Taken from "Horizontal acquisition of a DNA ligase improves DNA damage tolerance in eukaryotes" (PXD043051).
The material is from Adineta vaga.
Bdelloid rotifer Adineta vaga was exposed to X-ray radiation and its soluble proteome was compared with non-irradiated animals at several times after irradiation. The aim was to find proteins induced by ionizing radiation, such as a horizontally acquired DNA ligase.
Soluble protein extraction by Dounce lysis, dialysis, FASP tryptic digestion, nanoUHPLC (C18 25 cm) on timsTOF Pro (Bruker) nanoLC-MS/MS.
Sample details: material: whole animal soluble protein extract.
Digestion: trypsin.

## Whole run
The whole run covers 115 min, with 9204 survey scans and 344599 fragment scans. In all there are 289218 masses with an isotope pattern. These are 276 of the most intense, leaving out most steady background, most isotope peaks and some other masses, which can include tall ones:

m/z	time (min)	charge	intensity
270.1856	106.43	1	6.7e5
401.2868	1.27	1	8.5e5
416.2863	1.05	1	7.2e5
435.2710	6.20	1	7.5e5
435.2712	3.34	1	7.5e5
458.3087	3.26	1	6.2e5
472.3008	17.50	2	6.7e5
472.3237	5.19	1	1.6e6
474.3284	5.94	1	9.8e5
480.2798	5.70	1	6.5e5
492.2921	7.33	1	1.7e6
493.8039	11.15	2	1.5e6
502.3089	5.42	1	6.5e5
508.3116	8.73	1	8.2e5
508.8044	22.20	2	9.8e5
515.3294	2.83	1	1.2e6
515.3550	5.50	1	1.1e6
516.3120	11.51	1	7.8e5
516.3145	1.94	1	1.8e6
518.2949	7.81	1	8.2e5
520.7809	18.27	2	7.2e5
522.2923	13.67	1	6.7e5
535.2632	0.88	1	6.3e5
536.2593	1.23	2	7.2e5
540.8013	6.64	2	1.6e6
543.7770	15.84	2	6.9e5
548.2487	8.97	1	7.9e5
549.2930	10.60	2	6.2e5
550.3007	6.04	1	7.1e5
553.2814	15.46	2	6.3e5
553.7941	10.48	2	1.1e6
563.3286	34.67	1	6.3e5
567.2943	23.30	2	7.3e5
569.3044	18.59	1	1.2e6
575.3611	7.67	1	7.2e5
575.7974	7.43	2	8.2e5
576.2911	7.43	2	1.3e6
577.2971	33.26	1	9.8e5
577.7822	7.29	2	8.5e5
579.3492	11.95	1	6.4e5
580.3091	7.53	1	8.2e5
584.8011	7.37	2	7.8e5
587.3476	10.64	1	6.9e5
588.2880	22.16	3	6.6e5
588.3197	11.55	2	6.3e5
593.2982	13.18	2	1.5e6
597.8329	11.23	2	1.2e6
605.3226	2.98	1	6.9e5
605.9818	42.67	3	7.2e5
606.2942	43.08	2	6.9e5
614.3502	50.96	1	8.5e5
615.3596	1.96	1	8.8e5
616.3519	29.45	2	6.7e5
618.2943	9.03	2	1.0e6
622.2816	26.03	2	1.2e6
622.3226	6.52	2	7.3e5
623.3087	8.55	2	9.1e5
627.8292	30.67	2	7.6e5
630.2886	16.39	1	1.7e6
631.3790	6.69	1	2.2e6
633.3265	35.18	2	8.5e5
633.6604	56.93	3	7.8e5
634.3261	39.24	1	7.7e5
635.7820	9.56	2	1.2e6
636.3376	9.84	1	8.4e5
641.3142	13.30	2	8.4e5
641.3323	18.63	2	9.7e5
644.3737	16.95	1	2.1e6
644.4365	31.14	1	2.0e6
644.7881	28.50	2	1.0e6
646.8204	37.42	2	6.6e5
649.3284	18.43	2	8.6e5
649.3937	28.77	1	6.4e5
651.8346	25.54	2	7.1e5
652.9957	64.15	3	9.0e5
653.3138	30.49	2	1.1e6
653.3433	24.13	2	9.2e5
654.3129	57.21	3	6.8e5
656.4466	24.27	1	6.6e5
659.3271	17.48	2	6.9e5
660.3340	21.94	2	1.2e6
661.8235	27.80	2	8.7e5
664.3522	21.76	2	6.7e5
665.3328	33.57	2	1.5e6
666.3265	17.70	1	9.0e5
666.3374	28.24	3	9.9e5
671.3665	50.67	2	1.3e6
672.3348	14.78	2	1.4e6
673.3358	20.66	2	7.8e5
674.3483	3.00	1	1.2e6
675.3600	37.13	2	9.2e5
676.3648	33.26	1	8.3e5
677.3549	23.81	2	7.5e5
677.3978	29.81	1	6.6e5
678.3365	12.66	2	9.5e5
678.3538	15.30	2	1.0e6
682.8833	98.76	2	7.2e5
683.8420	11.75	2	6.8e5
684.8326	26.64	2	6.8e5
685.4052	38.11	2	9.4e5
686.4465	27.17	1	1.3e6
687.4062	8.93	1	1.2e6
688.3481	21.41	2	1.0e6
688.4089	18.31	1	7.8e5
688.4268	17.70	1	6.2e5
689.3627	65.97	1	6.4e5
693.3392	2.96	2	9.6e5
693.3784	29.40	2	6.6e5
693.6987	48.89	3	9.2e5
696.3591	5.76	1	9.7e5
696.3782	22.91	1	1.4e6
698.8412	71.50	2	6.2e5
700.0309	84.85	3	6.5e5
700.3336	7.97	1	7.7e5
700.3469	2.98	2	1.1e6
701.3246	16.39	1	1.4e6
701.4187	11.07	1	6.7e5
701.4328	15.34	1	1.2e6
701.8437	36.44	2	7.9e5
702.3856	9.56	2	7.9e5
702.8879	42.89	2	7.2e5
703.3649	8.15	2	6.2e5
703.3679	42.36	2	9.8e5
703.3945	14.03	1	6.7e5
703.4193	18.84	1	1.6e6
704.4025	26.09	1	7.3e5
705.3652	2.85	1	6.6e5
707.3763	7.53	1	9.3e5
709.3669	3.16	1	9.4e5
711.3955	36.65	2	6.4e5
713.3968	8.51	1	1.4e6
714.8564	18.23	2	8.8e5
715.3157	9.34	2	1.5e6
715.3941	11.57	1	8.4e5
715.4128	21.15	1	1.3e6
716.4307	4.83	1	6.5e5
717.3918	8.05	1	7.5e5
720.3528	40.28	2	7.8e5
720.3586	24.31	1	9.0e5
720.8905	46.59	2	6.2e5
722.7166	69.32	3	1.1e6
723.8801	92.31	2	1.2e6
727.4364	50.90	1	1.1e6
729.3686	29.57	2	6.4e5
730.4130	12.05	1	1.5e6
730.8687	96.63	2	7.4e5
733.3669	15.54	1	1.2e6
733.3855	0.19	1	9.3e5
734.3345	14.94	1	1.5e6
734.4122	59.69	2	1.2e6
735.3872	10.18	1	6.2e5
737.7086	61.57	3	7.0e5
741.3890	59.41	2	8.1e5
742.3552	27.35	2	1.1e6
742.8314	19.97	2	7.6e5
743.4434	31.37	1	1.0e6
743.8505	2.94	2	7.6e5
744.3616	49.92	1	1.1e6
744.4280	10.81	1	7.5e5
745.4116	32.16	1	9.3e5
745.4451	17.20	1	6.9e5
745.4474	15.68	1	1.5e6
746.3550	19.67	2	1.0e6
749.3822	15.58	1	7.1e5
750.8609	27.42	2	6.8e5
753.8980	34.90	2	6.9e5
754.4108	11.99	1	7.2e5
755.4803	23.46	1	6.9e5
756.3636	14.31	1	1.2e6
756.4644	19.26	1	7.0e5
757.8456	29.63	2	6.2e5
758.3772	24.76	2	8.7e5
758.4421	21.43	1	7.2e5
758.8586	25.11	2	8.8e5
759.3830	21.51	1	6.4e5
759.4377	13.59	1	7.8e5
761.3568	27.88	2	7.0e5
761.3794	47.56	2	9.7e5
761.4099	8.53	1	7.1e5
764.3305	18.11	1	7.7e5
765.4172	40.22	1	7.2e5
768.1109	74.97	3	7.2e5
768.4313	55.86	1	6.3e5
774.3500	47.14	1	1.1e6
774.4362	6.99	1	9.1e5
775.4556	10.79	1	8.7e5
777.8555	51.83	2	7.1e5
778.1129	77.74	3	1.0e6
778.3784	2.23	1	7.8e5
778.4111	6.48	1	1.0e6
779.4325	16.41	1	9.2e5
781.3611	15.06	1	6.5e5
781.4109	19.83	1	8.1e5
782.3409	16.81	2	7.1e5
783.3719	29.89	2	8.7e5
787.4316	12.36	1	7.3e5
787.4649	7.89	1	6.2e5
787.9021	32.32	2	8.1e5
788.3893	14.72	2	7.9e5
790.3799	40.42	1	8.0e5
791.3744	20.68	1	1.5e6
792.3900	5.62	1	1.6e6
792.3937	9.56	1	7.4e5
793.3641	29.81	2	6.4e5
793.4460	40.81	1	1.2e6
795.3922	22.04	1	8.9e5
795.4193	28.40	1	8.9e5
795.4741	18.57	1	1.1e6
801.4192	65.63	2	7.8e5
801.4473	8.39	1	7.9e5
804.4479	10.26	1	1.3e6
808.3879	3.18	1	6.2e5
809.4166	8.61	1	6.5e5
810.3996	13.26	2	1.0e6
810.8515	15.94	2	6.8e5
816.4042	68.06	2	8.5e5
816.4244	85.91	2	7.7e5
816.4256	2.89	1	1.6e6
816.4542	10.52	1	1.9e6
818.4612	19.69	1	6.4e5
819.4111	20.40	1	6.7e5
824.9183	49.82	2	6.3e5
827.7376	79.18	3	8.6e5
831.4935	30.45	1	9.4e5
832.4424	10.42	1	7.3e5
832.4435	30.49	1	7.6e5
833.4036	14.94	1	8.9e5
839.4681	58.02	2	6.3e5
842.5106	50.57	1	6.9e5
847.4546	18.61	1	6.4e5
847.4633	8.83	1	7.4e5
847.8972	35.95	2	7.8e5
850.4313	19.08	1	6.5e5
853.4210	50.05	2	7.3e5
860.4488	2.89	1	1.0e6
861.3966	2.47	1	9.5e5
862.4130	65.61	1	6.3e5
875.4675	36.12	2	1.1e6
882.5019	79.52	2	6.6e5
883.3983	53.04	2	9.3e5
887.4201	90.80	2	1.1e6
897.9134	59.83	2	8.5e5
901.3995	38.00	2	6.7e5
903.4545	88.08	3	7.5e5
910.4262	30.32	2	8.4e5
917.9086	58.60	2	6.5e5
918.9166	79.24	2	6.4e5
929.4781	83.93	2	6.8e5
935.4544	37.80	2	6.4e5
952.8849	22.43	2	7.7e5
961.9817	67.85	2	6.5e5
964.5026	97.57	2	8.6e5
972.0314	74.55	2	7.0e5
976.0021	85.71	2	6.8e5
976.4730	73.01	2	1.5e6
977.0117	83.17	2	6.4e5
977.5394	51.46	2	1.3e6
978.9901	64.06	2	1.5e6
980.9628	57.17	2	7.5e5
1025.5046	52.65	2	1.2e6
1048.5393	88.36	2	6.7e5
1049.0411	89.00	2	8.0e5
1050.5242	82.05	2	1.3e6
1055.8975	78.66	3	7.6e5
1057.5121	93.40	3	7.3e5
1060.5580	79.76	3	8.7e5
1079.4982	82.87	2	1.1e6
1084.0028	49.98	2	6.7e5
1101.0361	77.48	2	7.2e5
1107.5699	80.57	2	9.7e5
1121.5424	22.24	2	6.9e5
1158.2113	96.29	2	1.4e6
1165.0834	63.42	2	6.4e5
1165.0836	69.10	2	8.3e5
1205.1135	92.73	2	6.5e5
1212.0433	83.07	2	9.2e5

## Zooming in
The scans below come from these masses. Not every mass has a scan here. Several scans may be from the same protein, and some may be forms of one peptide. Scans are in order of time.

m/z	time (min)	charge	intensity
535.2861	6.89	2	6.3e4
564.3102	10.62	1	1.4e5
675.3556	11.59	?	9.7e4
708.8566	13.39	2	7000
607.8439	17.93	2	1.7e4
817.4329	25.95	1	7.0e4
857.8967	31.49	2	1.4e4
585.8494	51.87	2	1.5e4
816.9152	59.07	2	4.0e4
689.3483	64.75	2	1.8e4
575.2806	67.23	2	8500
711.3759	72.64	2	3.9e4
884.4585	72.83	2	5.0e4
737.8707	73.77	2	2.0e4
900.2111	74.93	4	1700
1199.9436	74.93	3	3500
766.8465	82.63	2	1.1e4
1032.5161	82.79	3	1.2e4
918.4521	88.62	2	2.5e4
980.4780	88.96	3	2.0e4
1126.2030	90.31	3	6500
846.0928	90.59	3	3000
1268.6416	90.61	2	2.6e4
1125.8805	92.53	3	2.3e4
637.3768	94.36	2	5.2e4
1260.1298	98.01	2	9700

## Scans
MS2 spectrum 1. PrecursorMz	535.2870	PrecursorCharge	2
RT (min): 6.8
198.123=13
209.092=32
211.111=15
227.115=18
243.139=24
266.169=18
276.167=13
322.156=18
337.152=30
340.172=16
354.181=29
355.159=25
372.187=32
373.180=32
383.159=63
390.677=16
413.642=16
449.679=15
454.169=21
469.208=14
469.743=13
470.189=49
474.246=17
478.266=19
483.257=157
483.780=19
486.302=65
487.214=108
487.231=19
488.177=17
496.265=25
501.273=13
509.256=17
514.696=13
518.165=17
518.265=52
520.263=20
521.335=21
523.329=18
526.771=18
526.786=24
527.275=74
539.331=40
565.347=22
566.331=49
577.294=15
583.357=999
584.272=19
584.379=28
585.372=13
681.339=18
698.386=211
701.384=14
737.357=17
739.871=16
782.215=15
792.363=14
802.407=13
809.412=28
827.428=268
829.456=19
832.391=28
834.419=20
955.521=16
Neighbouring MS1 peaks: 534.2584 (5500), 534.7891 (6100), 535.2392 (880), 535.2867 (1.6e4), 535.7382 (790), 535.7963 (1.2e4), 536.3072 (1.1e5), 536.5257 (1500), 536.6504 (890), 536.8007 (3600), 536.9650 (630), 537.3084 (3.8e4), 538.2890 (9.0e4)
Shortlist:
  NKEDPPLSR[Methyl], 0.85
  other, 0.15
Protein: a variant or close relative of AAA+ ATPase domain-containing protein (EDS130_LOCUS8074, A0A813XL64, Adineta ricciae)
Fragment annotation: 276.167 is y2, 486.302 is y4, 583.357 is y5, 698.386 is y6, 827.428 is y7, 955.521 is y8, 478.266 is y8^2, 372.187 is b3, 487.214 is b4, 584.272 is b5, 565.347 is y5-H2O, 566.331 is y5-NH3, 809.412 is y7-H2O, 469.743 is y8-NH3^2, 354.181 is b3-H2O, 355.159 is b3-NH3, 469.208 is b4-H2O, 470.189 is b4-NH3, 526.771 is prec-NH3^2

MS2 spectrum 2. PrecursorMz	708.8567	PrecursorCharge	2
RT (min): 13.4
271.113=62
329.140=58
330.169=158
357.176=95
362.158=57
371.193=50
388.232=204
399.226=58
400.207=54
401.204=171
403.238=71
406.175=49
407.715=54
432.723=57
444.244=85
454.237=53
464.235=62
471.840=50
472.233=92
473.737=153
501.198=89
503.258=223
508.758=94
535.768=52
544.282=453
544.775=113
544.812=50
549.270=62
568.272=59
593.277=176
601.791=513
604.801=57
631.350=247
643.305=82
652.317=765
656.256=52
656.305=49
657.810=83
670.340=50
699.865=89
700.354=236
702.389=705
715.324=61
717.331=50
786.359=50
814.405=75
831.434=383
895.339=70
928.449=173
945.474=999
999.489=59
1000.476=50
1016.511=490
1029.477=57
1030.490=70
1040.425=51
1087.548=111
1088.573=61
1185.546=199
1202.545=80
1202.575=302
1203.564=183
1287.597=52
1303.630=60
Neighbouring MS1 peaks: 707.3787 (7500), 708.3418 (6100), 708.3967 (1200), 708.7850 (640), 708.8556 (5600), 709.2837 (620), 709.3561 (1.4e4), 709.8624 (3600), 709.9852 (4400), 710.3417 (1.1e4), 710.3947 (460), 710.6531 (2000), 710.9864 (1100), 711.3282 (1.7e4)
Shortlist:
  ITDAANEAKDNVR, 0.99
Protein: AAA+ ATPase domain-containing protein (EDS130_LOCUS8074, A0A813XL64, Adineta ricciae)
Fragment annotation: 388.232 is y3, 503.258 is y4, 631.350 is y5, 702.389 is y6, 831.434 is y7, 945.474 is y8, 1016.511 is y9, 508.758 is y9^2, 1087.548 is y10, 544.282 is y10^2, 1202.575 is y11, 601.791 is y11^2, 1303.630 is y12, 652.317 is y12^2, 330.169 is b3, 401.204 is b4, 472.233 is b5, 715.324 is b7, 786.359 is b8, 1029.477 is b10, 814.405 is y7-NH3, 928.449 is y8-NH3, 464.235 is y8-H2O^2, 999.489 is y9-NH3, 535.768 is y10-NH3^2, 1185.546 is y11-NH3, 593.277 is y11-NH3^2, 643.305 is y12-H2O^2, 454.237 is b5-H2O, 568.272 is b6-H2O, 444.244 is a5, 700.354 is prec-NH3^2

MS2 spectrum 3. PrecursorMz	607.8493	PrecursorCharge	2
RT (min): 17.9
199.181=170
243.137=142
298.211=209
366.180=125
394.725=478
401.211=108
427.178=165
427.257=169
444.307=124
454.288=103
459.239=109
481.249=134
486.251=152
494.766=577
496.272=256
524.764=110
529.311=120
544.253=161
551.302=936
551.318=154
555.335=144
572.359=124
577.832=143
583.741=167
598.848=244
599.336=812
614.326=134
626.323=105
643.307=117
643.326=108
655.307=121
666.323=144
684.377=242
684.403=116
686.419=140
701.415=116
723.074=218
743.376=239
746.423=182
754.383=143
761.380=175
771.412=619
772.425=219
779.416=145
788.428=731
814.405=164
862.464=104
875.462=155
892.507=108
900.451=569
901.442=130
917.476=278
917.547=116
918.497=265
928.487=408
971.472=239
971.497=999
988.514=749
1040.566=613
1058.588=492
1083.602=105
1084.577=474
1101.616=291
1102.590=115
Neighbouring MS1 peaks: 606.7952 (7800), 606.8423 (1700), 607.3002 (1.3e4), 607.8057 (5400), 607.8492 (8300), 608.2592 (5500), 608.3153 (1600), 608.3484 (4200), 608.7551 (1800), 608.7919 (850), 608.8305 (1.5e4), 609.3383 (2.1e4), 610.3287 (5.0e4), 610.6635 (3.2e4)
Shortlist:
  ILAESEQIRR, 0.99
Protein: AAA+ ATPase domain-containing protein (EDS130_LOCUS8074, A0A813XL64, Adineta ricciae)
Fragment annotation: 444.307 is y3, 572.359 is y4, 701.415 is y5, 788.428 is y6, 394.725 is y6^2, 917.476 is y7, 459.239 is y7^2, 988.514 is y8, 494.766 is y8^2, 1101.616 is y9, 551.302 is y9^2, 298.211 is b3, 427.257 is b4, 643.326 is b6, 1040.566 is b9, 555.335 is y4-NH3, 684.377 is y5-NH3, 771.412 is y6-NH3, 900.451 is y7-NH3, 971.497 is y8-NH3, 486.251 is y8-NH3^2, 1083.602 is y9-H2O, 1084.577 is y9-NH3, 496.272 is b5-H2O, 199.181 is a2, 598.848 is prec-H2O^2, 599.336 is prec-NH3^2

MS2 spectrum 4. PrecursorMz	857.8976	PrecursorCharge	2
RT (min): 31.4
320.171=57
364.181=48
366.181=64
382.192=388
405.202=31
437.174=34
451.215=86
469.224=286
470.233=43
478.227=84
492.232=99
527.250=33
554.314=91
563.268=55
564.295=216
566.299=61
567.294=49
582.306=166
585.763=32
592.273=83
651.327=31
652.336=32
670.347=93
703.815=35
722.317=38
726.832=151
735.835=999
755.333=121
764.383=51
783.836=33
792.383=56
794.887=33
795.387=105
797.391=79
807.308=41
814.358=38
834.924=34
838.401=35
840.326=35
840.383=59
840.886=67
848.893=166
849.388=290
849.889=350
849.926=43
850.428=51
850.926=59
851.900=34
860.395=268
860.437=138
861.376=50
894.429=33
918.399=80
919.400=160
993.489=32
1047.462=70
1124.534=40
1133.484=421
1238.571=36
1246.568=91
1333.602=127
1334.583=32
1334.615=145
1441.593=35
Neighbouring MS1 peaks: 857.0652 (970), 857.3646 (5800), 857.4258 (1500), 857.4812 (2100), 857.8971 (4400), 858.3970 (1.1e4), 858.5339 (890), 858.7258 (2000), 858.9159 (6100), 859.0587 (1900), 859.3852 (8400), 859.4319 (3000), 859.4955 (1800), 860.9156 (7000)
Shortlist:
  MIHSISQYYNSSER, 0.99
Protein: AAA+ ATPase domain-containing protein (EDS130_LOCUS8074, A0A813XL64, Adineta ricciae)
Fragment annotation: 478.227 is y4, 592.273 is y5, 755.333 is y6, 918.399 is y7, 1133.484 is y9, 1246.568 is y10, 1333.602 is y11, 735.835 is y12^2, 792.383 is y13^2, 382.192 is b3, 469.224 is b4, 582.306 is b5, 797.391 is b7, 726.832 is y12-H2O^2, 364.181 is b3-H2O, 451.215 is b4-H2O, 564.295 is b5-H2O, 651.327 is b6-H2O, 554.314 is a5, 848.893 is prec-H2O^2, 849.388 is prec-NH3^2, 849.889 is prec-NH3^2+i, 1334.615 is y11+i

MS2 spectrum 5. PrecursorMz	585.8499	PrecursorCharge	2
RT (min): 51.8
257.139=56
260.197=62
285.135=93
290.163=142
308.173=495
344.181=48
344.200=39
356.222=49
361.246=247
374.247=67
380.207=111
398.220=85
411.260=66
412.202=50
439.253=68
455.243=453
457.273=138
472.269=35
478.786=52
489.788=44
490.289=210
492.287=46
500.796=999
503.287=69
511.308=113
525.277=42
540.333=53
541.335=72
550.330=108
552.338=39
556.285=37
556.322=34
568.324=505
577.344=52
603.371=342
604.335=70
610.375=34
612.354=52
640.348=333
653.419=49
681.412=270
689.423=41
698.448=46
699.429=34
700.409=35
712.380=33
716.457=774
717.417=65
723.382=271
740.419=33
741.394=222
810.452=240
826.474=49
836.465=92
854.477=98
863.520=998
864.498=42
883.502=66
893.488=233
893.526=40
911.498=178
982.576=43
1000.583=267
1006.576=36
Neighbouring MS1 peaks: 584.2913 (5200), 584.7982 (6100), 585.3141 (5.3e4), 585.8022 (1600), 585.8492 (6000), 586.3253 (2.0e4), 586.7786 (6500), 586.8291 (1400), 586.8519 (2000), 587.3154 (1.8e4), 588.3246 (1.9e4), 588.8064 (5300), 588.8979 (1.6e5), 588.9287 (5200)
Shortlist:
  AVHFLLETLK, 0.99
Protein: a variant or close relative of AAA+ ATPase domain-containing protein (EDS130_LOCUS8074, A0A813XL64, Adineta ricciae)
Fragment annotation: 260.197 is y2, 361.246 is y3, 490.289 is y4, 603.371 is y5, 716.457 is y6, 863.520 is y7, 1000.583 is y8, 500.796 is y8^2, 550.330 is y9^2, 308.173 is b3, 455.243 is b4, 568.324 is b5, 681.412 is b6, 810.452 is b7, 911.498 is b8, 698.448 is y6-H2O, 699.429 is y6-NH3, 982.576 is y8-H2O, 492.287 is y8-NH3^2, 290.163 is b3-H2O, 893.488 is b8-H2O, 1006.576 is b9-H2O, 540.333 is a5, 653.419 is a6, 883.502 is a8, 257.139 is int HF-CO, 285.135 is int HF, 344.181 is int LET, 356.222 is int LLE, 374.247 is int FLL, 398.220 is int HFL, 503.287 is int FLLE

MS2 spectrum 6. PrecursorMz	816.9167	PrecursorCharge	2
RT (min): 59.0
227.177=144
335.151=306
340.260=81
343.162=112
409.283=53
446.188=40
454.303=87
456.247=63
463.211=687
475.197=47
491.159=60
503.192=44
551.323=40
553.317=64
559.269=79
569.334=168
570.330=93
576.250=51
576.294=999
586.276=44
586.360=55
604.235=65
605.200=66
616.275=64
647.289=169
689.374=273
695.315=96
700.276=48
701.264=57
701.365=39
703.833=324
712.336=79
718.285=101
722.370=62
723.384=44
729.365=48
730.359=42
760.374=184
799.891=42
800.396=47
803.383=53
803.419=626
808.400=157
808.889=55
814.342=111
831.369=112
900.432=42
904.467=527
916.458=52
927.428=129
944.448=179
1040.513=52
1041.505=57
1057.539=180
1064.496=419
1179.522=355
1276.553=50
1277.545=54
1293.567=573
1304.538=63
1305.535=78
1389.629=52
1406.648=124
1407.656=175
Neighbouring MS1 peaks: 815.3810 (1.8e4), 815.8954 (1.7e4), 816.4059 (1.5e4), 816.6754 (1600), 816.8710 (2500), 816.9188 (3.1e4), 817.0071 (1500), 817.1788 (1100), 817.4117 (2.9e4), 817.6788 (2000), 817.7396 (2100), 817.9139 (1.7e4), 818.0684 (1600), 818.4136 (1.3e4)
Shortlist:
  ILINDC[Carbamidomethyl]TNILQC[Carbamidomethyl]R, 0.99
Protein: a variant or close relative of AAA+ ATPase domain-containing protein (EDS130_LOCUS8074, A0A813XL64, Adineta ricciae)
Fragment annotation: 335.151 is y2, 463.211 is y3, 576.294 is y4, 689.374 is y5, 803.419 is y6, 904.467 is y7, 1064.496 is y8, 1179.522 is y9, 1293.567 is y10, 647.289 is y10^2, 1406.648 is y11, 703.833 is y11^2, 760.374 is y12^2, 227.177 is b2, 340.260 is b3, 454.303 is b4, 569.334 is b5, 729.365 is b6, 944.448 is b8, 1057.539 is b9, 446.188 is y3-NH3, 559.269 is y4-NH3, 1276.553 is y10-NH3, 1389.629 is y11-NH3, 695.315 is y11-NH3^2, 551.323 is b5-H2O, 712.336 is b6-NH3, 927.428 is b8-NH3, 1040.513 is b9-NH3, 701.365 is a6, 916.458 is a8, 808.400 is prec-NH3^2, 343.162 is int IND, 456.247 is int LIND, 491.159 is int NDC[Carbamidomethyl]T, 503.192 is int INDC[Carbamidomethyl], 1407.656 is y11+i

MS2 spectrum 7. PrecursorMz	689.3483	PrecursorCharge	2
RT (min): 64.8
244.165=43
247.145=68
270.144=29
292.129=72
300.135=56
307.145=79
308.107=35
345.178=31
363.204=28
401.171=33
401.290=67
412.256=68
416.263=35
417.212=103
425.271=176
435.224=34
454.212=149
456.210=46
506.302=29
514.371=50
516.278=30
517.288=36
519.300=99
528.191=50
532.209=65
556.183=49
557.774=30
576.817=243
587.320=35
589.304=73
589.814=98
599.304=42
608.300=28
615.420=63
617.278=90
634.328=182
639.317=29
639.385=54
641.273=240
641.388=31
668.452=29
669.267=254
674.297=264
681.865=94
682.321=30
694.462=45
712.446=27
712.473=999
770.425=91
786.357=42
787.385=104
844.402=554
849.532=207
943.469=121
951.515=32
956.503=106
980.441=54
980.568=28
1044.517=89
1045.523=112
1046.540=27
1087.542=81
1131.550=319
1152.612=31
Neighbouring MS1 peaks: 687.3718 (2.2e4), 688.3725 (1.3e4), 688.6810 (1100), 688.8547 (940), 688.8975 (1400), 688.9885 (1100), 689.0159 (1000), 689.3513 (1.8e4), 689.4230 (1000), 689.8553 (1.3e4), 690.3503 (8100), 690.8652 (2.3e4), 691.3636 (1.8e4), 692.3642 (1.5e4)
Shortlist:
  VFSTVGLGYFC[Carbamidomethyl]K, 0.99
Protein: a variant or close relative of AAA+ ATPase domain-containing protein (EDS130_LOCUS8074, A0A813XL64, Adineta ricciae)
Fragment annotation: 307.145 is y2, 454.212 is y3, 617.278 is y4, 674.297 is y5, 787.385 is y6, 844.402 is y7, 943.469 is y8, 1044.517 is y9, 1131.550 is y10, 247.145 is b2, 435.224 is b4, 417.212 is b4-H2O, 516.278 is b5-H2O, 345.178 is int STVG, 528.191 is int GYFC[Carbamidomethyl], 1045.523 is y9+i

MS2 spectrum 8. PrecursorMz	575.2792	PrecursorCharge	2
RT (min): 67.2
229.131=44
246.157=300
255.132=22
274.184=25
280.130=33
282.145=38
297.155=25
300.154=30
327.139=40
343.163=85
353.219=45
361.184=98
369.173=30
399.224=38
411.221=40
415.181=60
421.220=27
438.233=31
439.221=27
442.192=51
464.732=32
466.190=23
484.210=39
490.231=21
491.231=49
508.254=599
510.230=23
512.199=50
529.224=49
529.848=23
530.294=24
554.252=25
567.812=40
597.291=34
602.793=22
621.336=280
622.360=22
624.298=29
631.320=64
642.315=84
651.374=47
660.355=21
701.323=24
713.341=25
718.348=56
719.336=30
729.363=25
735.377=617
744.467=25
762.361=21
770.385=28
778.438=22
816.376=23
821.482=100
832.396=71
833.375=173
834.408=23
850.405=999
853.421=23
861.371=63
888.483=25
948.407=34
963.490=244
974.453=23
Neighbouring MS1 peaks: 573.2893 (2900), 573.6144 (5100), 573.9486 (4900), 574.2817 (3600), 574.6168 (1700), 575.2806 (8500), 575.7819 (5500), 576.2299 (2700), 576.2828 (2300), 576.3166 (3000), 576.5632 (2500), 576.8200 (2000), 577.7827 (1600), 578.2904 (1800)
Shortlist:
  DALDNIFDAR, 0.99
Protein: a variant or close relative of AAA+ ATPase domain-containing protein (EDS130_LOCUS8074, A0A813XL64, Adineta ricciae)
Fragment annotation: 246.157 is y2, 361.184 is y3, 508.254 is y4, 621.336 is y5, 735.377 is y6, 850.405 is y7, 963.490 is y8, 300.154 is b3, 415.181 is b4, 529.224 is b5, 642.315 is b6, 229.131 is y2-NH3, 491.231 is y4-NH3, 718.348 is y6-NH3, 832.396 is y7-H2O, 833.375 is y7-NH3, 282.145 is b3-H2O, 512.199 is b5-NH3, 624.298 is b6-H2O, 343.163 is int LDN, 490.231 is int DNIF

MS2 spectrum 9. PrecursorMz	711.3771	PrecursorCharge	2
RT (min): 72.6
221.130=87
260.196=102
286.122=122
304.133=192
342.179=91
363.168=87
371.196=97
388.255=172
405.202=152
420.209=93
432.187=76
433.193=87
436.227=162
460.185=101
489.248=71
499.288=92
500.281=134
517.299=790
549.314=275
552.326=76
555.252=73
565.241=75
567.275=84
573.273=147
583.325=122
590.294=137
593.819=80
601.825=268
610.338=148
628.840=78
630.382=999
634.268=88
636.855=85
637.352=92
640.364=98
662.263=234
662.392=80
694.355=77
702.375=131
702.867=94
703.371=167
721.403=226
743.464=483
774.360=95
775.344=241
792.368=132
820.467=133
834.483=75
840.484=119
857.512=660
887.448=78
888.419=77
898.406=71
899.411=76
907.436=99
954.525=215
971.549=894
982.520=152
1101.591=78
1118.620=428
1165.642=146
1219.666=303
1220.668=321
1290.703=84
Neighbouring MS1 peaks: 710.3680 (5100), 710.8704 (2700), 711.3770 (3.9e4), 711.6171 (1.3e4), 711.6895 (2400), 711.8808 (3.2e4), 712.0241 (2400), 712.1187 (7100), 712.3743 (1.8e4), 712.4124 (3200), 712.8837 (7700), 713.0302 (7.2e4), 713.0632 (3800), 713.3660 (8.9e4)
Shortlist:
  MATFNNLLEQIK, 0.99
Protein: AAA+ ATPase domain-containing protein (EDS130_LOCUS8074, A0A813XL64, Adineta ricciae)
Fragment annotation: 260.196 is y2, 388.255 is y3, 517.299 is y4, 630.382 is y5, 743.464 is y6, 857.512 is y7, 971.549 is y8, 1118.620 is y9, 1219.666 is y10, 610.338 is y10^2, 1290.703 is y11, 304.133 is b3, 565.241 is b5, 792.368 is b7, 499.288 is y4-H2O, 840.484 is y7-NH3, 954.525 is y8-NH3, 1101.591 is y9-NH3, 601.825 is y10-NH3^2, 636.855 is y11-H2O^2, 286.122 is b3-H2O, 433.193 is b4-H2O, 662.263 is b6-NH3, 774.360 is b7-H2O, 775.344 is b7-NH3, 887.448 is b8-H2O, 888.419 is b8-NH3, 702.375 is prec-H2O^2, 702.867 is prec-NH3^2, 342.179 is int NNL, 363.168 is int TFN, 489.248 is int FNNL, 637.352 is y11-H2O^2+i, 1220.668 is y10+i

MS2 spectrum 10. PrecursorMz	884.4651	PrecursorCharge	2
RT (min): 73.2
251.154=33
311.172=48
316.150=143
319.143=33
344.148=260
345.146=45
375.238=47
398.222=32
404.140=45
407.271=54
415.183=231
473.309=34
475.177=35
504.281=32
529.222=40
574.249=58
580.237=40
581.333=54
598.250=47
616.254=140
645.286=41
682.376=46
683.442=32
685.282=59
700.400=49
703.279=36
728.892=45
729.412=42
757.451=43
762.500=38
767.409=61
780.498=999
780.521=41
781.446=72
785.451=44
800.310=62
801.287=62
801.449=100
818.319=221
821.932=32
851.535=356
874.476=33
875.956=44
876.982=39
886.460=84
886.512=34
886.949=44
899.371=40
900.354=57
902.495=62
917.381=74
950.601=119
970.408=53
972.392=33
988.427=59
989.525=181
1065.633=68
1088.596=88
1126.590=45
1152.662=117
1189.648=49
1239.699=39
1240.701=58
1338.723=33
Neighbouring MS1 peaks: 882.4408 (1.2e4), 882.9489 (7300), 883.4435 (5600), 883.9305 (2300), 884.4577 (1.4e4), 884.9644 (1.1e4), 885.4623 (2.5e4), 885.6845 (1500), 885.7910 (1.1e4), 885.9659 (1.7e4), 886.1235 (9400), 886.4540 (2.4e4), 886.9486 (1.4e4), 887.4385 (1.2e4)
Shortlist:
  [Formyl]-SEVANGSEVSPPLVNLK, 0.25
  [Formyl]-SEVANSGEVSPPLVNLK, 0.10
  other, 0.65
Protein: AAA+ ATPase domain-containing protein (EDS130_LOCUS8074, A0A813XL64, Adineta ricciae), if the peptide is right
Fragment annotation under the best match: 473.309 is y4, 683.442 is y6, 780.498 is y7, 1239.699 is y12, 344.148 is b3, 415.183 is b4, 529.222 is b5, 988.427 is b10, 970.408 is b10-H2O, 316.150 is a3, 875.956 is prec-NH3^2, 1240.701 is y12+i

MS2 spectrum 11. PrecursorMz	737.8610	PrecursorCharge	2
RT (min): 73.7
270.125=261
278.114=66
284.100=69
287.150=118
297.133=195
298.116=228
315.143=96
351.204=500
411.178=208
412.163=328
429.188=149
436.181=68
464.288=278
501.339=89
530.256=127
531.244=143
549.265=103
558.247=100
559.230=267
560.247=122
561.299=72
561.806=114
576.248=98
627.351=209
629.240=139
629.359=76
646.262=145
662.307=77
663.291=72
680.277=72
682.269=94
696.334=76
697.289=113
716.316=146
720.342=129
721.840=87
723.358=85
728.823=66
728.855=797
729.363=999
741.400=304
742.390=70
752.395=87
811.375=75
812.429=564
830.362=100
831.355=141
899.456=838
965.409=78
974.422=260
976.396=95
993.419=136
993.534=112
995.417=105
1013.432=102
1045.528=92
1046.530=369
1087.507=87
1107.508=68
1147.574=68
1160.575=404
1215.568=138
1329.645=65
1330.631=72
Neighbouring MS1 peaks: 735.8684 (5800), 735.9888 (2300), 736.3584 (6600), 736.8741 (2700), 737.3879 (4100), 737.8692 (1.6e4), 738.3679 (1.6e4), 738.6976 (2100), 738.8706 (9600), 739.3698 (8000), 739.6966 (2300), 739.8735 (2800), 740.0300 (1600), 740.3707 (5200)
Shortlist:
  QWNFSANYIFGK, 0.99
Protein: AAA+ ATPase domain-containing protein (EDS130_LOCUS8074, A0A813XL64, Adineta ricciae)
Fragment annotation: 351.204 is y3, 464.288 is y4, 627.351 is y5, 741.400 is y6, 812.429 is y7, 899.456 is y8, 1046.530 is y9, 1160.575 is y10, 315.143 is b2, 429.188 is b3, 576.248 is b4, 663.291 is b5, 1329.645 is y11-NH3, 297.133 is b2-H2O, 298.116 is b2-NH3, 411.178 is b3-H2O, 412.163 is b3-NH3, 558.247 is b4-H2O, 559.230 is b4-NH3, 646.262 is b5-NH3, 716.316 is b6-H2O, 830.362 is b7-H2O, 831.355 is b7-NH3, 993.419 is b8-H2O, 1107.508 is b9-NH3, 287.150 is a2, 728.855 is prec-H2O^2, 278.114 is int NY, 436.181 is int SANY, 729.363 is prec-H2O^2+i

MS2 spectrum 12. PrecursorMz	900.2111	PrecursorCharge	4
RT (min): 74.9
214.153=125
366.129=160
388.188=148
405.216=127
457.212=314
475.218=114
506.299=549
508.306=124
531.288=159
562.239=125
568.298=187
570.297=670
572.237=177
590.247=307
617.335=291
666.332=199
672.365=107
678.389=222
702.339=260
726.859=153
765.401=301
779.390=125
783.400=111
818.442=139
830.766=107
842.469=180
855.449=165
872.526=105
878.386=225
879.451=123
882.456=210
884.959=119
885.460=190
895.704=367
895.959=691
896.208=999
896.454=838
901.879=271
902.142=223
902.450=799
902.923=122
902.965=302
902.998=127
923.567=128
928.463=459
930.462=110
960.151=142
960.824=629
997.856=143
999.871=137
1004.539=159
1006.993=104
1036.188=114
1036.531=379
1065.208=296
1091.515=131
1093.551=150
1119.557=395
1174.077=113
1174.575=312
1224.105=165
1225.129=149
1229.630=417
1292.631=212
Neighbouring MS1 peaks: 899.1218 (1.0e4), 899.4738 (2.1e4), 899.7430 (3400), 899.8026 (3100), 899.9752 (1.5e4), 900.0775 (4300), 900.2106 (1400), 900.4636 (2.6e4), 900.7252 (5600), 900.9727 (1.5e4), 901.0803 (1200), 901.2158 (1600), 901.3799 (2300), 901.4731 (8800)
Shortlist:
  QLYSDLPVVHVYATNEPKPLGNAYYVC[Carbamidomethyl]PVYK, 0.90
Protein: a variant or close relative of AAA+ ATPase domain-containing protein (EDS130_LOCUS8074, A0A813XL64, Adineta ricciae)
Fragment annotation: 506.299 is y4, 666.332 is y5, 765.401 is y6, 928.463 is y7, 1091.515 is y8, 884.959 is y15^2, 1174.077 is y20^2, 960.151 is y25^3, 997.856 is y26^3, 1036.188 is y27^3, 1065.208 is y28^3, 1119.557 is y29^3, 405.216 is b3, 388.188 is b3-NH3, 475.218 is b4-NH3, 590.247 is b5-NH3, 702.339 is b6-H2O, 568.298 is b10-NH3^2, 617.335 is b11-H2O^2, 214.153 is a2, 895.704 is prec-H2O^4, 895.959 is prec-NH3^4, 366.129 is int YSD, 885.460 is y15^2+i, 896.208 is prec-NH3^4+i, 896.454 is prec-NH3^4+2i, 1036.531 is y27^3+i, 1174.575 is y20^2+i

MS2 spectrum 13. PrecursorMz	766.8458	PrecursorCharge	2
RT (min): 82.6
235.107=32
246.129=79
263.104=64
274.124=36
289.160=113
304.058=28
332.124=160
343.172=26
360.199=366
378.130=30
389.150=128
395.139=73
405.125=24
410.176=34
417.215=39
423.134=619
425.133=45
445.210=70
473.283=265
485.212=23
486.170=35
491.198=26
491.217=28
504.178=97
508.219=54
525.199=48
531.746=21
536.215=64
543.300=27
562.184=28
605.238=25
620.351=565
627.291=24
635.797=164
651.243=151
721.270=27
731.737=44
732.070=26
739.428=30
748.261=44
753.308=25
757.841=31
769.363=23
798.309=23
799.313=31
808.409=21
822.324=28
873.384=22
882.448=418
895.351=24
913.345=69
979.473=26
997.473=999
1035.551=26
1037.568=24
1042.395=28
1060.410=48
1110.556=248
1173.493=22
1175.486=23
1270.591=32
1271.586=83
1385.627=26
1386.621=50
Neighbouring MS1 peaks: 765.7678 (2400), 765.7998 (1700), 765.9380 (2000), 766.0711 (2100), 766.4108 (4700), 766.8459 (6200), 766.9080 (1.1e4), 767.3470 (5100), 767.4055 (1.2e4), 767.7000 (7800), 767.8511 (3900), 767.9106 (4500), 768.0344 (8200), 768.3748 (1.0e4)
Shortlist:
  FDC[Carbamidomethyl]IDDFFLAGGR, 0.99
Protein: AAA+ ATPase domain-containing protein (EDS130_LOCUS8074, A0A813XL64, Adineta ricciae)
Fragment annotation: 289.160 is y3, 360.199 is y4, 473.283 is y5, 620.351 is y6, 882.448 is y8, 997.473 is y9, 1110.556 is y10, 1270.591 is y11, 635.797 is y11^2, 1385.627 is y12, 263.104 is b2, 423.134 is b3, 536.215 is b4, 651.243 is b5, 913.345 is b7, 1060.410 is b8, 1173.493 is b9, 343.172 is y4-NH3, 979.473 is y9-H2O, 627.291 is y11-NH3^2, 405.125 is b3-H2O, 748.261 is b6-H2O, 1042.395 is b8-H2O, 235.107 is a2, 395.139 is a3, 508.219 is a4, 757.841 is prec-H2O^2, 246.129 is int C[Carbamidomethyl]I-CO, 274.124 is int C[Carbamidomethyl]I, 378.130 is int DDF, 389.150 is int DC[Carbamidomethyl]I, 491.217 is int IDDF, 504.178 is int DC[Carbamidomethyl]ID, 525.199 is int DDFF

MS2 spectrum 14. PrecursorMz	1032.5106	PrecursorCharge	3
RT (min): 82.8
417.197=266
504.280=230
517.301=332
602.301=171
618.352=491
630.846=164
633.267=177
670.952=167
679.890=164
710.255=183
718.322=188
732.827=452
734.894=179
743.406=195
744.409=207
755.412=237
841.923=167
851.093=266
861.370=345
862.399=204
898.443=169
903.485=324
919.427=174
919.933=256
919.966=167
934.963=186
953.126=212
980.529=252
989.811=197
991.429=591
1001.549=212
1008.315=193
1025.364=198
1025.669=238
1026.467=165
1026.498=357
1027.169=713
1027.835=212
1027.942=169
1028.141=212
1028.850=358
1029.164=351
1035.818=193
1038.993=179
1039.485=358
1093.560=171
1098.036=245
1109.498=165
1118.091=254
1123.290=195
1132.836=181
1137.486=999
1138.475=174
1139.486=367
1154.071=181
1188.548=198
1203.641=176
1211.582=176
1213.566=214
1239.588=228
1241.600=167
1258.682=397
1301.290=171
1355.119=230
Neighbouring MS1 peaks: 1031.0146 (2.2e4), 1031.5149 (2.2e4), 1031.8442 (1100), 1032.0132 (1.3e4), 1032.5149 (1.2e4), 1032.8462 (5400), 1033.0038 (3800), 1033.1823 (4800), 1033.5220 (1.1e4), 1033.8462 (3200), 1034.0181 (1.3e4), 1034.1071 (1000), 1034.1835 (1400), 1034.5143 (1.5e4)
Shortlist:
  RMETDIDEFPQTFQVGSIVFHTE[Methyl]NLK, 0.35
  other, 0.65
Protein: a variant or close relative of AAA+ ATPase domain-containing protein (EDS130_LOCUS8074, A0A813XL64, Adineta ricciae), if the peptide is right
Fragment annotation: 517.301 is y4, 618.352 is y5, 755.412 is y6, 1001.549 is y8, 1258.682 is y11, 743.406 is y13^2, 1118.091 is y19^2, 417.197 is b3, 633.267 is b5, 861.370 is b7, 1137.486 is b9, 919.427 is b15^2, 1239.588 is b21^2, 734.894 is y13-NH3^2, 1038.993 is b18-H2O^2, 1039.485 is b18-NH3^2, 1109.498 is a9, 1026.498 is prec-H2O^3, 919.933 is b15^2+i

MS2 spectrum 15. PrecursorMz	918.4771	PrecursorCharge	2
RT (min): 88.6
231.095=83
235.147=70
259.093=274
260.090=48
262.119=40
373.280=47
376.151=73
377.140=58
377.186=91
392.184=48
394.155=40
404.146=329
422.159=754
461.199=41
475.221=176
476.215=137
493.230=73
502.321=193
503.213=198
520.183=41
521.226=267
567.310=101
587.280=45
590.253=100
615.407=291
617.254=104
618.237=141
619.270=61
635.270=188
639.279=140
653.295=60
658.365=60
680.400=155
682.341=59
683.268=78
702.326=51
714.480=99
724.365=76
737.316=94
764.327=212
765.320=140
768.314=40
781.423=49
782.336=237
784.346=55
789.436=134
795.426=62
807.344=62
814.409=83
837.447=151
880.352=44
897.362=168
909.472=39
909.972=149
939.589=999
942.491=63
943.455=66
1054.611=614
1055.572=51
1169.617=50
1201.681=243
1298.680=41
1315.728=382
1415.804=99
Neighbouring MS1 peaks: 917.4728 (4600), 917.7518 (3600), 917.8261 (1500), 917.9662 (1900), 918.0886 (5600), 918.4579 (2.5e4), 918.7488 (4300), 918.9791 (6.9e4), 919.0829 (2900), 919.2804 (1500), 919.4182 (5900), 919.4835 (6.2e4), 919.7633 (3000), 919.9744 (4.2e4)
Shortlist:
  EEYVNFDPQVLELIK, 0.99
Protein: a variant or close relative of AAA+ ATPase domain-containing protein (EDS130_LOCUS8074, A0A813XL64, Adineta ricciae)
Fragment annotation: 373.280 is y3, 502.321 is y4, 615.407 is y5, 714.480 is y6, 939.589 is y8, 1054.611 is y9, 1201.681 is y10, 1315.728 is y11, 658.365 is y11^2, 789.436 is y13^2, 259.093 is b2, 422.159 is b3, 521.226 is b4, 635.270 is b5, 782.336 is b6, 897.362 is b7, 1298.680 is y11-NH3, 404.146 is b3-H2O, 503.213 is b4-H2O, 617.254 is b5-H2O, 618.237 is b5-NH3, 764.327 is b6-H2O, 765.320 is b6-NH3, 880.352 is b7-NH3, 231.095 is a2, 394.155 is a3, 493.230 is a4, 909.472 is prec-H2O^2, 909.972 is prec-NH3^2, 262.119 is int NF, 392.184 is int EYV, 476.215 is int VNFD, 680.400 is int PQVLEL

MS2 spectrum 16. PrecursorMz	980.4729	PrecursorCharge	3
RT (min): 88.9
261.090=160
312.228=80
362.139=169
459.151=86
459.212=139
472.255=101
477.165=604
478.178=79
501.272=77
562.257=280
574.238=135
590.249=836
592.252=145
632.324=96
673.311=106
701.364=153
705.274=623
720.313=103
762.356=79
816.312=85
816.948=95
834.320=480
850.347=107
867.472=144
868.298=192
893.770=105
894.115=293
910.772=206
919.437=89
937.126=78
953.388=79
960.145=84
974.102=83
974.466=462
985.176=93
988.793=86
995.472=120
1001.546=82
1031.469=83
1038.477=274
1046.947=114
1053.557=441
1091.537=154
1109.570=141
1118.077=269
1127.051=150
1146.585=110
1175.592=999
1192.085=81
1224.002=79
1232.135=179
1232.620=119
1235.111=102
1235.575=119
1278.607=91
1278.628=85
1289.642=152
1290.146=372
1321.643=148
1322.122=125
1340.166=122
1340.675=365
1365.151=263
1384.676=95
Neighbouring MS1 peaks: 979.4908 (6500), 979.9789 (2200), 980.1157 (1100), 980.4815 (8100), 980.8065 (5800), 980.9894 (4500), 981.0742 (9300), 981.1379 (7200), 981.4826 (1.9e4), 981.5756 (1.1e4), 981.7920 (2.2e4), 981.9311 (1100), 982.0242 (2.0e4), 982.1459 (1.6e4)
Shortlist:
  METDIDEFPQTFQVGSIVFHTE[Methyl]NLK, 0.35
  other, 0.65
Protein: a variant or close relative of AAA+ ATPase domain-containing protein (EDS130_LOCUS8074, A0A813XL64, Adineta ricciae), if the peptide is right
Fragment annotation: 1001.546 is y8, 501.272 is y8^2, 816.948 is y14^2, 867.472 is y15^2, 1053.557 is y18^2, 1118.077 is y19^2, 1175.592 is y20^2, 1232.135 is y21^2, 1289.642 is y22^2, 1340.166 is y23^2, 261.090 is b2, 362.139 is b3, 477.165 is b4, 590.249 is b5, 705.274 is b6, 834.320 is b7, 1109.570 is y19-NH3^2, 459.151 is b4-H2O, 816.312 is b7-H2O, 562.257 is a5, 974.466 is prec-H2O^3, 459.212 is int ETDI, 701.364 is int PQTFQV, 1290.146 is y22^2+i, 1340.675 is y23^2+i

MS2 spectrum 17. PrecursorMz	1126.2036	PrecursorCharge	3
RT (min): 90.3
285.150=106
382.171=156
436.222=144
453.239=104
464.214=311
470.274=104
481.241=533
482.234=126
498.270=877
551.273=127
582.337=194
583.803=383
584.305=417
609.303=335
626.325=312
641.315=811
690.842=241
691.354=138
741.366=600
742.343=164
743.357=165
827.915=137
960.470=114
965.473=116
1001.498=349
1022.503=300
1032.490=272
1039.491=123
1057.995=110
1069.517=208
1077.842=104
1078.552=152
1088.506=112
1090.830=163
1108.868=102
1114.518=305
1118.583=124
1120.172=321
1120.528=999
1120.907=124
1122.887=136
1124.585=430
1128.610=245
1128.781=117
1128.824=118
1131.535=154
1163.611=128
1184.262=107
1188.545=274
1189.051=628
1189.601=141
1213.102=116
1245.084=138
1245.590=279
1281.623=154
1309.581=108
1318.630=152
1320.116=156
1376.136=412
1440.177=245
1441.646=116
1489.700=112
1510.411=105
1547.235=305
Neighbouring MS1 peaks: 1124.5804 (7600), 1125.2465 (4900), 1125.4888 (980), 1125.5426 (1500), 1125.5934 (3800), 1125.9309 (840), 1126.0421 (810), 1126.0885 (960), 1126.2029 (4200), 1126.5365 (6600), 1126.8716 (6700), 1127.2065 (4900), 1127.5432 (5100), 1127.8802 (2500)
Shortlist:
  GNLNVQDFLDAM[Oxidation]NQFTATVN[Deamidated]GANDNIAHQVK, 0.65
  GNLNVQDFLDAM[Oxidation]NQFTATVNGANDN[Deamidated]IAHQVK, 0.10
  GNLNVQDFLDAM[Oxidation]NQFTATVNGAN[Deamidated]DNIAHQVK, 0.05
  other, 0.20
Protein: a variant or close relative of AAA+ ATPase domain-containing protein (EDS130_LOCUS8074, A0A813XL64, Adineta ricciae)
Fragment annotation under the best match: 582.337 is y5, 583.803 is y11^2, 1281.623 is y12, 641.315 is y12^2, 690.842 is y13^2, 1188.545 is y22^2, 1245.084 is y23^2, 1318.630 is y24^2, 1376.136 is y25^2, 1440.177 is y26^2, 1489.700 is y27^2, 498.270 is b5, 626.325 is b6, 741.366 is b7, 1001.498 is b9, 1213.102 is y23-CH4SO^2, 382.171 is b4-NH3, 481.241 is b5-NH3, 609.303 is b6-NH3, 470.274 is a5, 1120.528 is prec-NH3^3, 584.305 is y11^2+i, 1189.051 is y22^2+i, 1245.590 is y23^2+i

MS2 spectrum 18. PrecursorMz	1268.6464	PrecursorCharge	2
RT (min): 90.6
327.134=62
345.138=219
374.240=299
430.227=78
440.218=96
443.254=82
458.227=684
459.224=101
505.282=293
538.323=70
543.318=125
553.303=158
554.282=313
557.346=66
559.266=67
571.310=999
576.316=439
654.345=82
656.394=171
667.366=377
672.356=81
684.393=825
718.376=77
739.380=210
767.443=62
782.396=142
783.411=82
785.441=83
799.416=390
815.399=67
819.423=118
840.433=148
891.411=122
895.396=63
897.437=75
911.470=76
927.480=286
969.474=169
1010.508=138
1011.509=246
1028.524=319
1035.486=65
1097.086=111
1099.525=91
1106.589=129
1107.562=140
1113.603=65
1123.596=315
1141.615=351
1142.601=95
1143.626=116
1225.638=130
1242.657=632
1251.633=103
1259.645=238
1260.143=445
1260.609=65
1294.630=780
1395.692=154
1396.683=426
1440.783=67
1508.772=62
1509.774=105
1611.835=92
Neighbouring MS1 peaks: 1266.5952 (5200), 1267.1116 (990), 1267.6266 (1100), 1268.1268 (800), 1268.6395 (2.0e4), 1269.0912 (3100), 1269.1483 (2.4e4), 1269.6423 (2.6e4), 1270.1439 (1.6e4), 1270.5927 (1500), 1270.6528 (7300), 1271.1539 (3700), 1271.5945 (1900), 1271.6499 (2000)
Shortlist:
  QSEILIDQTITPVEETYAMLNK, 0.99
Protein: a variant or close relative of AAA+ ATPase domain-containing protein (EDS130_LOCUS8074, A0A813XL64, Adineta ricciae)
Fragment annotation: 374.240 is y3, 505.282 is y4, 576.316 is y5, 739.380 is y6, 840.433 is y7, 969.474 is y8, 1294.630 is y11, 1395.692 is y12, 1508.772 is y13, 345.138 is b3, 458.227 is b4, 571.310 is b5, 684.393 is b6, 799.416 is b7, 927.480 is b8, 1028.524 is b9, 1141.615 is b10, 1242.657 is b11, 327.134 is b3-H2O, 440.218 is b4-H2O, 553.303 is b5-H2O, 554.282 is b5-NH3, 667.366 is b6-NH3, 782.396 is b7-NH3, 1010.508 is b9-H2O, 1011.509 is b9-NH3, 1123.596 is b10-H2O, 1225.638 is b11-NH3, 430.227 is a4, 656.394 is a6, 1259.645 is prec-H2O^2, 1260.143 is prec-NH3^2, 1509.774 is y13+i

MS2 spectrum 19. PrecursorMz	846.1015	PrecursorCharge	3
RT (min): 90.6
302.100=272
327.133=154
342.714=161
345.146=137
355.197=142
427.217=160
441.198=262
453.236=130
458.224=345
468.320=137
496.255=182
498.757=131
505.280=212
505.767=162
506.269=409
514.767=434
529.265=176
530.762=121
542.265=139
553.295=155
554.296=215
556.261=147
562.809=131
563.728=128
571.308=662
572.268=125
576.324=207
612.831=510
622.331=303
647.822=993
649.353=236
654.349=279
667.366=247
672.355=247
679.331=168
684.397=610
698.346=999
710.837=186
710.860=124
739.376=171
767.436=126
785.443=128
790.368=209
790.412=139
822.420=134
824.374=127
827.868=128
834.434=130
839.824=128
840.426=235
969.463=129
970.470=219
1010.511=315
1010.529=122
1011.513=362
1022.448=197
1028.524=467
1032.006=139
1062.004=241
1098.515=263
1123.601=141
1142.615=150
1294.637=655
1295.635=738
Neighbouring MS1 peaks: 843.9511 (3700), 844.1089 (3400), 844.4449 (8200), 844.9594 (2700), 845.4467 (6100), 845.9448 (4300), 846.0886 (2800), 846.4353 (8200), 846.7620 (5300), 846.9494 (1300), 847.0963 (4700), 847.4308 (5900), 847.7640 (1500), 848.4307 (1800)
Same neutral mass as scan 18, at another charge and at about the same time. The peaks in common include scan 18's b6, b9, y4, y5, y6, y7, y8 and y11.
Shortlist:
  QSEILIDQTITPVEETYAMLNK, 0.99
Protein: a variant or close relative of AAA+ ATPase domain-containing protein (EDS130_LOCUS8074, A0A813XL64, Adineta ricciae)
Fragment annotation: 505.280 is y4, 576.324 is y5, 739.376 is y6, 840.426 is y7, 969.463 is y8, 1098.515 is y9, 1294.637 is y11, 647.822 is y11^2, 698.346 is y12^2, 345.146 is b3, 458.224 is b4, 571.308 is b5, 684.397 is b6, 1028.524 is b9, 822.420 is y7-H2O, 327.133 is b3-H2O, 441.198 is b4-NH3, 553.295 is b5-H2O, 667.366 is b6-NH3, 1010.511 is b9-H2O, 1011.513 is b9-NH3, 1123.601 is b10-H2O, 427.217 is int TPVE, 556.261 is int PVEET, 1295.635 is y11+i

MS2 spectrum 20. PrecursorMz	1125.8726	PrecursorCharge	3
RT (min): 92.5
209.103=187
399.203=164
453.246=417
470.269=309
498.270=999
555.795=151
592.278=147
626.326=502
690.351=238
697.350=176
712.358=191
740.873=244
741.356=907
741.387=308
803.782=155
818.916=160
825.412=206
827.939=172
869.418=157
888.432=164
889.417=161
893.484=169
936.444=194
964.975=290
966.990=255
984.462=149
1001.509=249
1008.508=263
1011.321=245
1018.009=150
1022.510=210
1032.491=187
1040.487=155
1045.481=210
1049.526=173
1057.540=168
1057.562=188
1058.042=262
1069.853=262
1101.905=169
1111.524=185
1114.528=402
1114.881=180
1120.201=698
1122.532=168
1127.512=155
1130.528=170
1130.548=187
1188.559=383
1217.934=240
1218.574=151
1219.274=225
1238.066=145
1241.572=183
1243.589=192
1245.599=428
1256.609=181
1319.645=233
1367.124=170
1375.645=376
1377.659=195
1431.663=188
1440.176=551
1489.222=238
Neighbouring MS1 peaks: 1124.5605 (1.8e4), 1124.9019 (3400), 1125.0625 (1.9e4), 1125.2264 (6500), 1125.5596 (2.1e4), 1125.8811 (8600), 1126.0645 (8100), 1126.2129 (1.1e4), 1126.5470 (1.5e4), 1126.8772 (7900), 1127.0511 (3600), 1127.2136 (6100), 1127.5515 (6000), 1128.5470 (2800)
Shortlist:
  GNLNVQDFLDAM[Oxidation]NQFTATVNGANDNIAHQVK, 0.90
Protein: a variant or close relative of AAA+ ATPase domain-containing protein (EDS130_LOCUS8074, A0A813XL64, Adineta ricciae)
Fragment annotation: 690.351 is y13^2, 740.873 is y14^2, 1130.548 is y21^2, 1375.645 is y25^2, 1489.222 is y27^2, 399.203 is b4, 498.270 is b5, 626.326 is b6, 741.356 is b7, 888.432 is b8, 1001.509 is b9, 1367.124 is y25-NH3^2, 984.462 is b9-NH3, 1120.201 is prec-NH3^3

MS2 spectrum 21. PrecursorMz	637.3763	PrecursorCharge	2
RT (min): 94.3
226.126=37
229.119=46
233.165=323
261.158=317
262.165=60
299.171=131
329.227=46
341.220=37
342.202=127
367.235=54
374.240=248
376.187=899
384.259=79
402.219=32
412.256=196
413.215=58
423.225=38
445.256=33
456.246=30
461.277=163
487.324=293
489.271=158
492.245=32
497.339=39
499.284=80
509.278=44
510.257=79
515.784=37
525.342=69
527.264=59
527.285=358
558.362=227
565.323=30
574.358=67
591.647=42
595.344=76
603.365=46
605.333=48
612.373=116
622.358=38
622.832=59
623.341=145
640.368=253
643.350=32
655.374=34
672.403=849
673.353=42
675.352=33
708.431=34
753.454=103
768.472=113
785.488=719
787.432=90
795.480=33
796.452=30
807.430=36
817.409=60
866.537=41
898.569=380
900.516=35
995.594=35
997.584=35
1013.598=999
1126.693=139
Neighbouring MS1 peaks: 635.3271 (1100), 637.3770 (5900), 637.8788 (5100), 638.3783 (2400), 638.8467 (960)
Shortlist:
  FLDILNALINK, 0.99
Protein: a variant or close relative of AAA+ ATPase domain-containing protein (EDS130_LOCUS8074, A0A813XL64, Adineta ricciae)
Fragment annotation: 374.240 is y3, 487.324 is y4, 558.362 is y5, 672.403 is y6, 785.488 is y7, 898.569 is y8, 1126.693 is y10, 261.158 is b2, 376.187 is b3, 489.271 is b4, 787.432 is b7, 900.516 is b8, 1013.598 is b9, 655.374 is y6-NH3, 995.594 is b9-H2O, 233.165 is a2, 461.277 is a4, 229.119 is int LD, 299.171 is int LNA, 341.220 is int ILN, 342.202 is int LDI, 412.256 is int ILNA, 456.246 is int DILN

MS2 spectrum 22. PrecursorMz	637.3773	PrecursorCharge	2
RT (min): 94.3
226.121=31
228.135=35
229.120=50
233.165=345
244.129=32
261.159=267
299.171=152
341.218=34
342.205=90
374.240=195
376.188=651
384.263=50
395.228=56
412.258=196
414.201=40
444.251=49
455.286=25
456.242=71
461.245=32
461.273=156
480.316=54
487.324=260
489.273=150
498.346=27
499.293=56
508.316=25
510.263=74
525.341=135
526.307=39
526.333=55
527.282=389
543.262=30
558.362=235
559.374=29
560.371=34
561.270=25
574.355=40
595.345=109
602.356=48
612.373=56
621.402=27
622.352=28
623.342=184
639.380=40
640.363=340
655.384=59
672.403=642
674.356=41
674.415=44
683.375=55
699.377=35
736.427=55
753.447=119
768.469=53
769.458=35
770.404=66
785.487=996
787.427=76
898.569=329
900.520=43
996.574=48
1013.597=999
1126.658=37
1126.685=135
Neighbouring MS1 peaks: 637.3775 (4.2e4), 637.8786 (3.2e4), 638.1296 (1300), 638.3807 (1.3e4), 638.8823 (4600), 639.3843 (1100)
Same precursor as scan 21 and at about the same time. Recurring here: that scan's b9, y3, y4, y5, y6, y7, y8 and y10.
Shortlist:
  FLDILNALINK, 0.99
Protein: a variant or close relative of AAA+ ATPase domain-containing protein (EDS130_LOCUS8074, A0A813XL64, Adineta ricciae)
Fragment annotation: 374.240 is y3, 487.324 is y4, 558.362 is y5, 672.403 is y6, 785.487 is y7, 898.569 is y8, 1126.685 is y10, 261.159 is b2, 376.188 is b3, 489.273 is b4, 602.356 is b5, 787.427 is b7, 900.520 is b8, 1013.597 is b9, 244.129 is y2-NH3, 655.384 is y6-NH3, 768.469 is y7-NH3, 699.377 is b6-NH3, 770.404 is b7-NH3, 996.574 is b9-NH3, 233.165 is a2, 461.273 is a4, 228.135 is int LN, 229.120 is int LD, 299.171 is int LNA, 341.218 is int ILN, 342.205 is int LDI, 412.258 is int ILNA, 455.286 is int LDIL, 456.242 is int DILN

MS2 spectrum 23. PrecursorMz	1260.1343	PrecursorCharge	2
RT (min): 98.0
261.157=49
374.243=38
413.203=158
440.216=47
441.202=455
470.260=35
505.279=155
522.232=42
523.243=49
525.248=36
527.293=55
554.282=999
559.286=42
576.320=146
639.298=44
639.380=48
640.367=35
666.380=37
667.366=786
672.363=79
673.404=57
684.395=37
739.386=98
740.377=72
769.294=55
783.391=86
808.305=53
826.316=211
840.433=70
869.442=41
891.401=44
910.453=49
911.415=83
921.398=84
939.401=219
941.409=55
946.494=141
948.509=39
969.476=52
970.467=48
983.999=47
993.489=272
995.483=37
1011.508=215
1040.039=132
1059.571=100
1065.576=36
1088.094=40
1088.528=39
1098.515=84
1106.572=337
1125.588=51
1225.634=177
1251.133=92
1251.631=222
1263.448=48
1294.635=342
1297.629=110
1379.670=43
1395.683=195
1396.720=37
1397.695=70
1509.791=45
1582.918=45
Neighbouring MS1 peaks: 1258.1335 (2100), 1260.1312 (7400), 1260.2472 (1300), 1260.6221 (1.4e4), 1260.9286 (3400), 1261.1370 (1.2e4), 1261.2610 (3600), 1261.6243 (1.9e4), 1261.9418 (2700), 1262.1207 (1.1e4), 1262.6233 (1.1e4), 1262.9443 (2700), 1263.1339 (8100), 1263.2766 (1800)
Relative to scan 18, the neutral mass is about 17.02 Da lighter. Shared peaks include that scan's y3, y4, y5, y6, y7, y8, y11 and y12. Shifted by that mass: scan 18's b4 to 441.202, b5 to 554.282, b6 to 667.366, b8 to 910.453, b9 to 1011.508.
Shortlist:
  [Gln->pyro-Glu]-QSEILIDQTITPVEETYAMLNK, 0.99
Protein: a variant or close relative of AAA+ ATPase domain-containing protein (EDS130_LOCUS8074, A0A813XL64, Adineta ricciae)
Fragment annotation: 261.157 is y2, 374.243 is y3, 505.279 is y4, 576.320 is y5, 739.386 is y6, 840.433 is y7, 969.476 is y8, 1098.515 is y9, 1294.635 is y11, 1395.683 is y12, 869.442 is y15^2, 1040.039 is y18^2, 441.202 is b4, 554.282 is b5, 667.366 is b6, 910.453 is b8, 1011.508 is b9, 1225.634 is b11, 559.286 is y5-NH3, 993.489 is b9-H2O, 1106.572 is b10-H2O, 413.203 is a4, 1251.133 is prec-H2O^2, 1251.631 is prec-NH3^2, 470.260 is int LIDQ

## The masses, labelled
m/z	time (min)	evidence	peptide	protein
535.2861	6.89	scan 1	NKEDPPLSR[Methyl]	a variant or close relative of AAA+ ATPase domain-containing protein (A0A813XL64)
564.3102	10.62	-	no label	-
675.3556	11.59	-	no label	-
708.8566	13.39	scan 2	ITDAANEAKDNVR	AAA+ ATPase domain-containing protein (A0A813XL64)
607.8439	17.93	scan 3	ILAESEQIRR	AAA+ ATPase domain-containing protein (A0A813XL64)
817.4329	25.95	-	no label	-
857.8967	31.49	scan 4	MIHSISQYYNSSER	AAA+ ATPase domain-containing protein (A0A813XL64)
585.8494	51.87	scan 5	AVHFLLETLK	a variant or close relative of AAA+ ATPase domain-containing protein (A0A813XL64)
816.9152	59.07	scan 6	ILINDC[Carbamidomethyl]TNILQC[Carbamidomethyl]R	a variant or close relative of AAA+ ATPase domain-containing protein (A0A813XL64)
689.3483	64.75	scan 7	VFSTVGLGYFC[Carbamidomethyl]K	a variant or close relative of AAA+ ATPase domain-containing protein (A0A813XL64)
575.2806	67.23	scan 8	DALDNIFDAR	a variant or close relative of AAA+ ATPase domain-containing protein (A0A813XL64)
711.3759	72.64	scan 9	MATFNNLLEQIK	AAA+ ATPase domain-containing protein (A0A813XL64)
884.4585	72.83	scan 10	[Formyl]-SEVANGSEVSPPLVNLK (only a guess)	AAA+ ATPase domain-containing protein (A0A813XL64), if the peptide is right
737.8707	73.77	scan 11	QWNFSANYIFGK	AAA+ ATPase domain-containing protein (A0A813XL64)
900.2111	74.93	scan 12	QLYSDLPVVHVYATNEPKPLGNAYYVC[Carbamidomethyl]PVYK	a variant or close relative of AAA+ ATPase domain-containing protein (A0A813XL64)
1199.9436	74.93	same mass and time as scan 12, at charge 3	QLYSDLPVVHVYATNEPKPLGNAYYVC[Carbamidomethyl]PVYK	a variant or close relative of AAA+ ATPase domain-containing protein (A0A813XL64)
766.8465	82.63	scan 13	FDC[Carbamidomethyl]IDDFFLAGGR	AAA+ ATPase domain-containing protein (A0A813XL64)
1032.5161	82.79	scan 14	RMETDIDEFPQTFQVGSIVFHTE[Methyl]NLK (only a guess)	a variant or close relative of AAA+ ATPase domain-containing protein (A0A813XL64), if the peptide is right
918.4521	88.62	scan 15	EEYVNFDPQVLELIK	a variant or close relative of AAA+ ATPase domain-containing protein (A0A813XL64)
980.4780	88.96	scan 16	METDIDEFPQTFQVGSIVFHTE[Methyl]NLK (only a guess)	a variant or close relative of AAA+ ATPase domain-containing protein (A0A813XL64), if the peptide is right
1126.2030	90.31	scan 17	GNLNVQDFLDAM[Oxidation]NQFTATVN[Deamidated]GANDNIAHQVK (site uncertain)	a variant or close relative of AAA+ ATPase domain-containing protein (A0A813XL64)
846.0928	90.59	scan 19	QSEILIDQTITPVEETYAMLNK	a variant or close relative of AAA+ ATPase domain-containing protein (A0A813XL64)
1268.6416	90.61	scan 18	QSEILIDQTITPVEETYAMLNK	a variant or close relative of AAA+ ATPase domain-containing protein (A0A813XL64)
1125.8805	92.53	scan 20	GNLNVQDFLDAM[Oxidation]NQFTATVNGANDNIAHQVK	a variant or close relative of AAA+ ATPase domain-containing protein (A0A813XL64)
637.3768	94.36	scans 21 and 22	FLDILNALINK	a variant or close relative of AAA+ ATPase domain-containing protein (A0A813XL64)
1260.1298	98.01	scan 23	[Gln->pyro-Glu]-QSEILIDQTITPVEETYAMLNK	a variant or close relative of AAA+ ATPase domain-containing protein (A0A813XL64)

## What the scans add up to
- Scans 1, 2, 3, 4, 5, 6, 7, 8, 9, 11, 12, 13, 15, 17, 18, 19, 20, 21, 22 and 23: 16 peptides of AAA+ ATPase domain-containing protein (EDS130_LOCUS8074, A0A813XL64, Adineta ricciae) or of its close relatives. Scans 10, 14 and 16 may belong here too.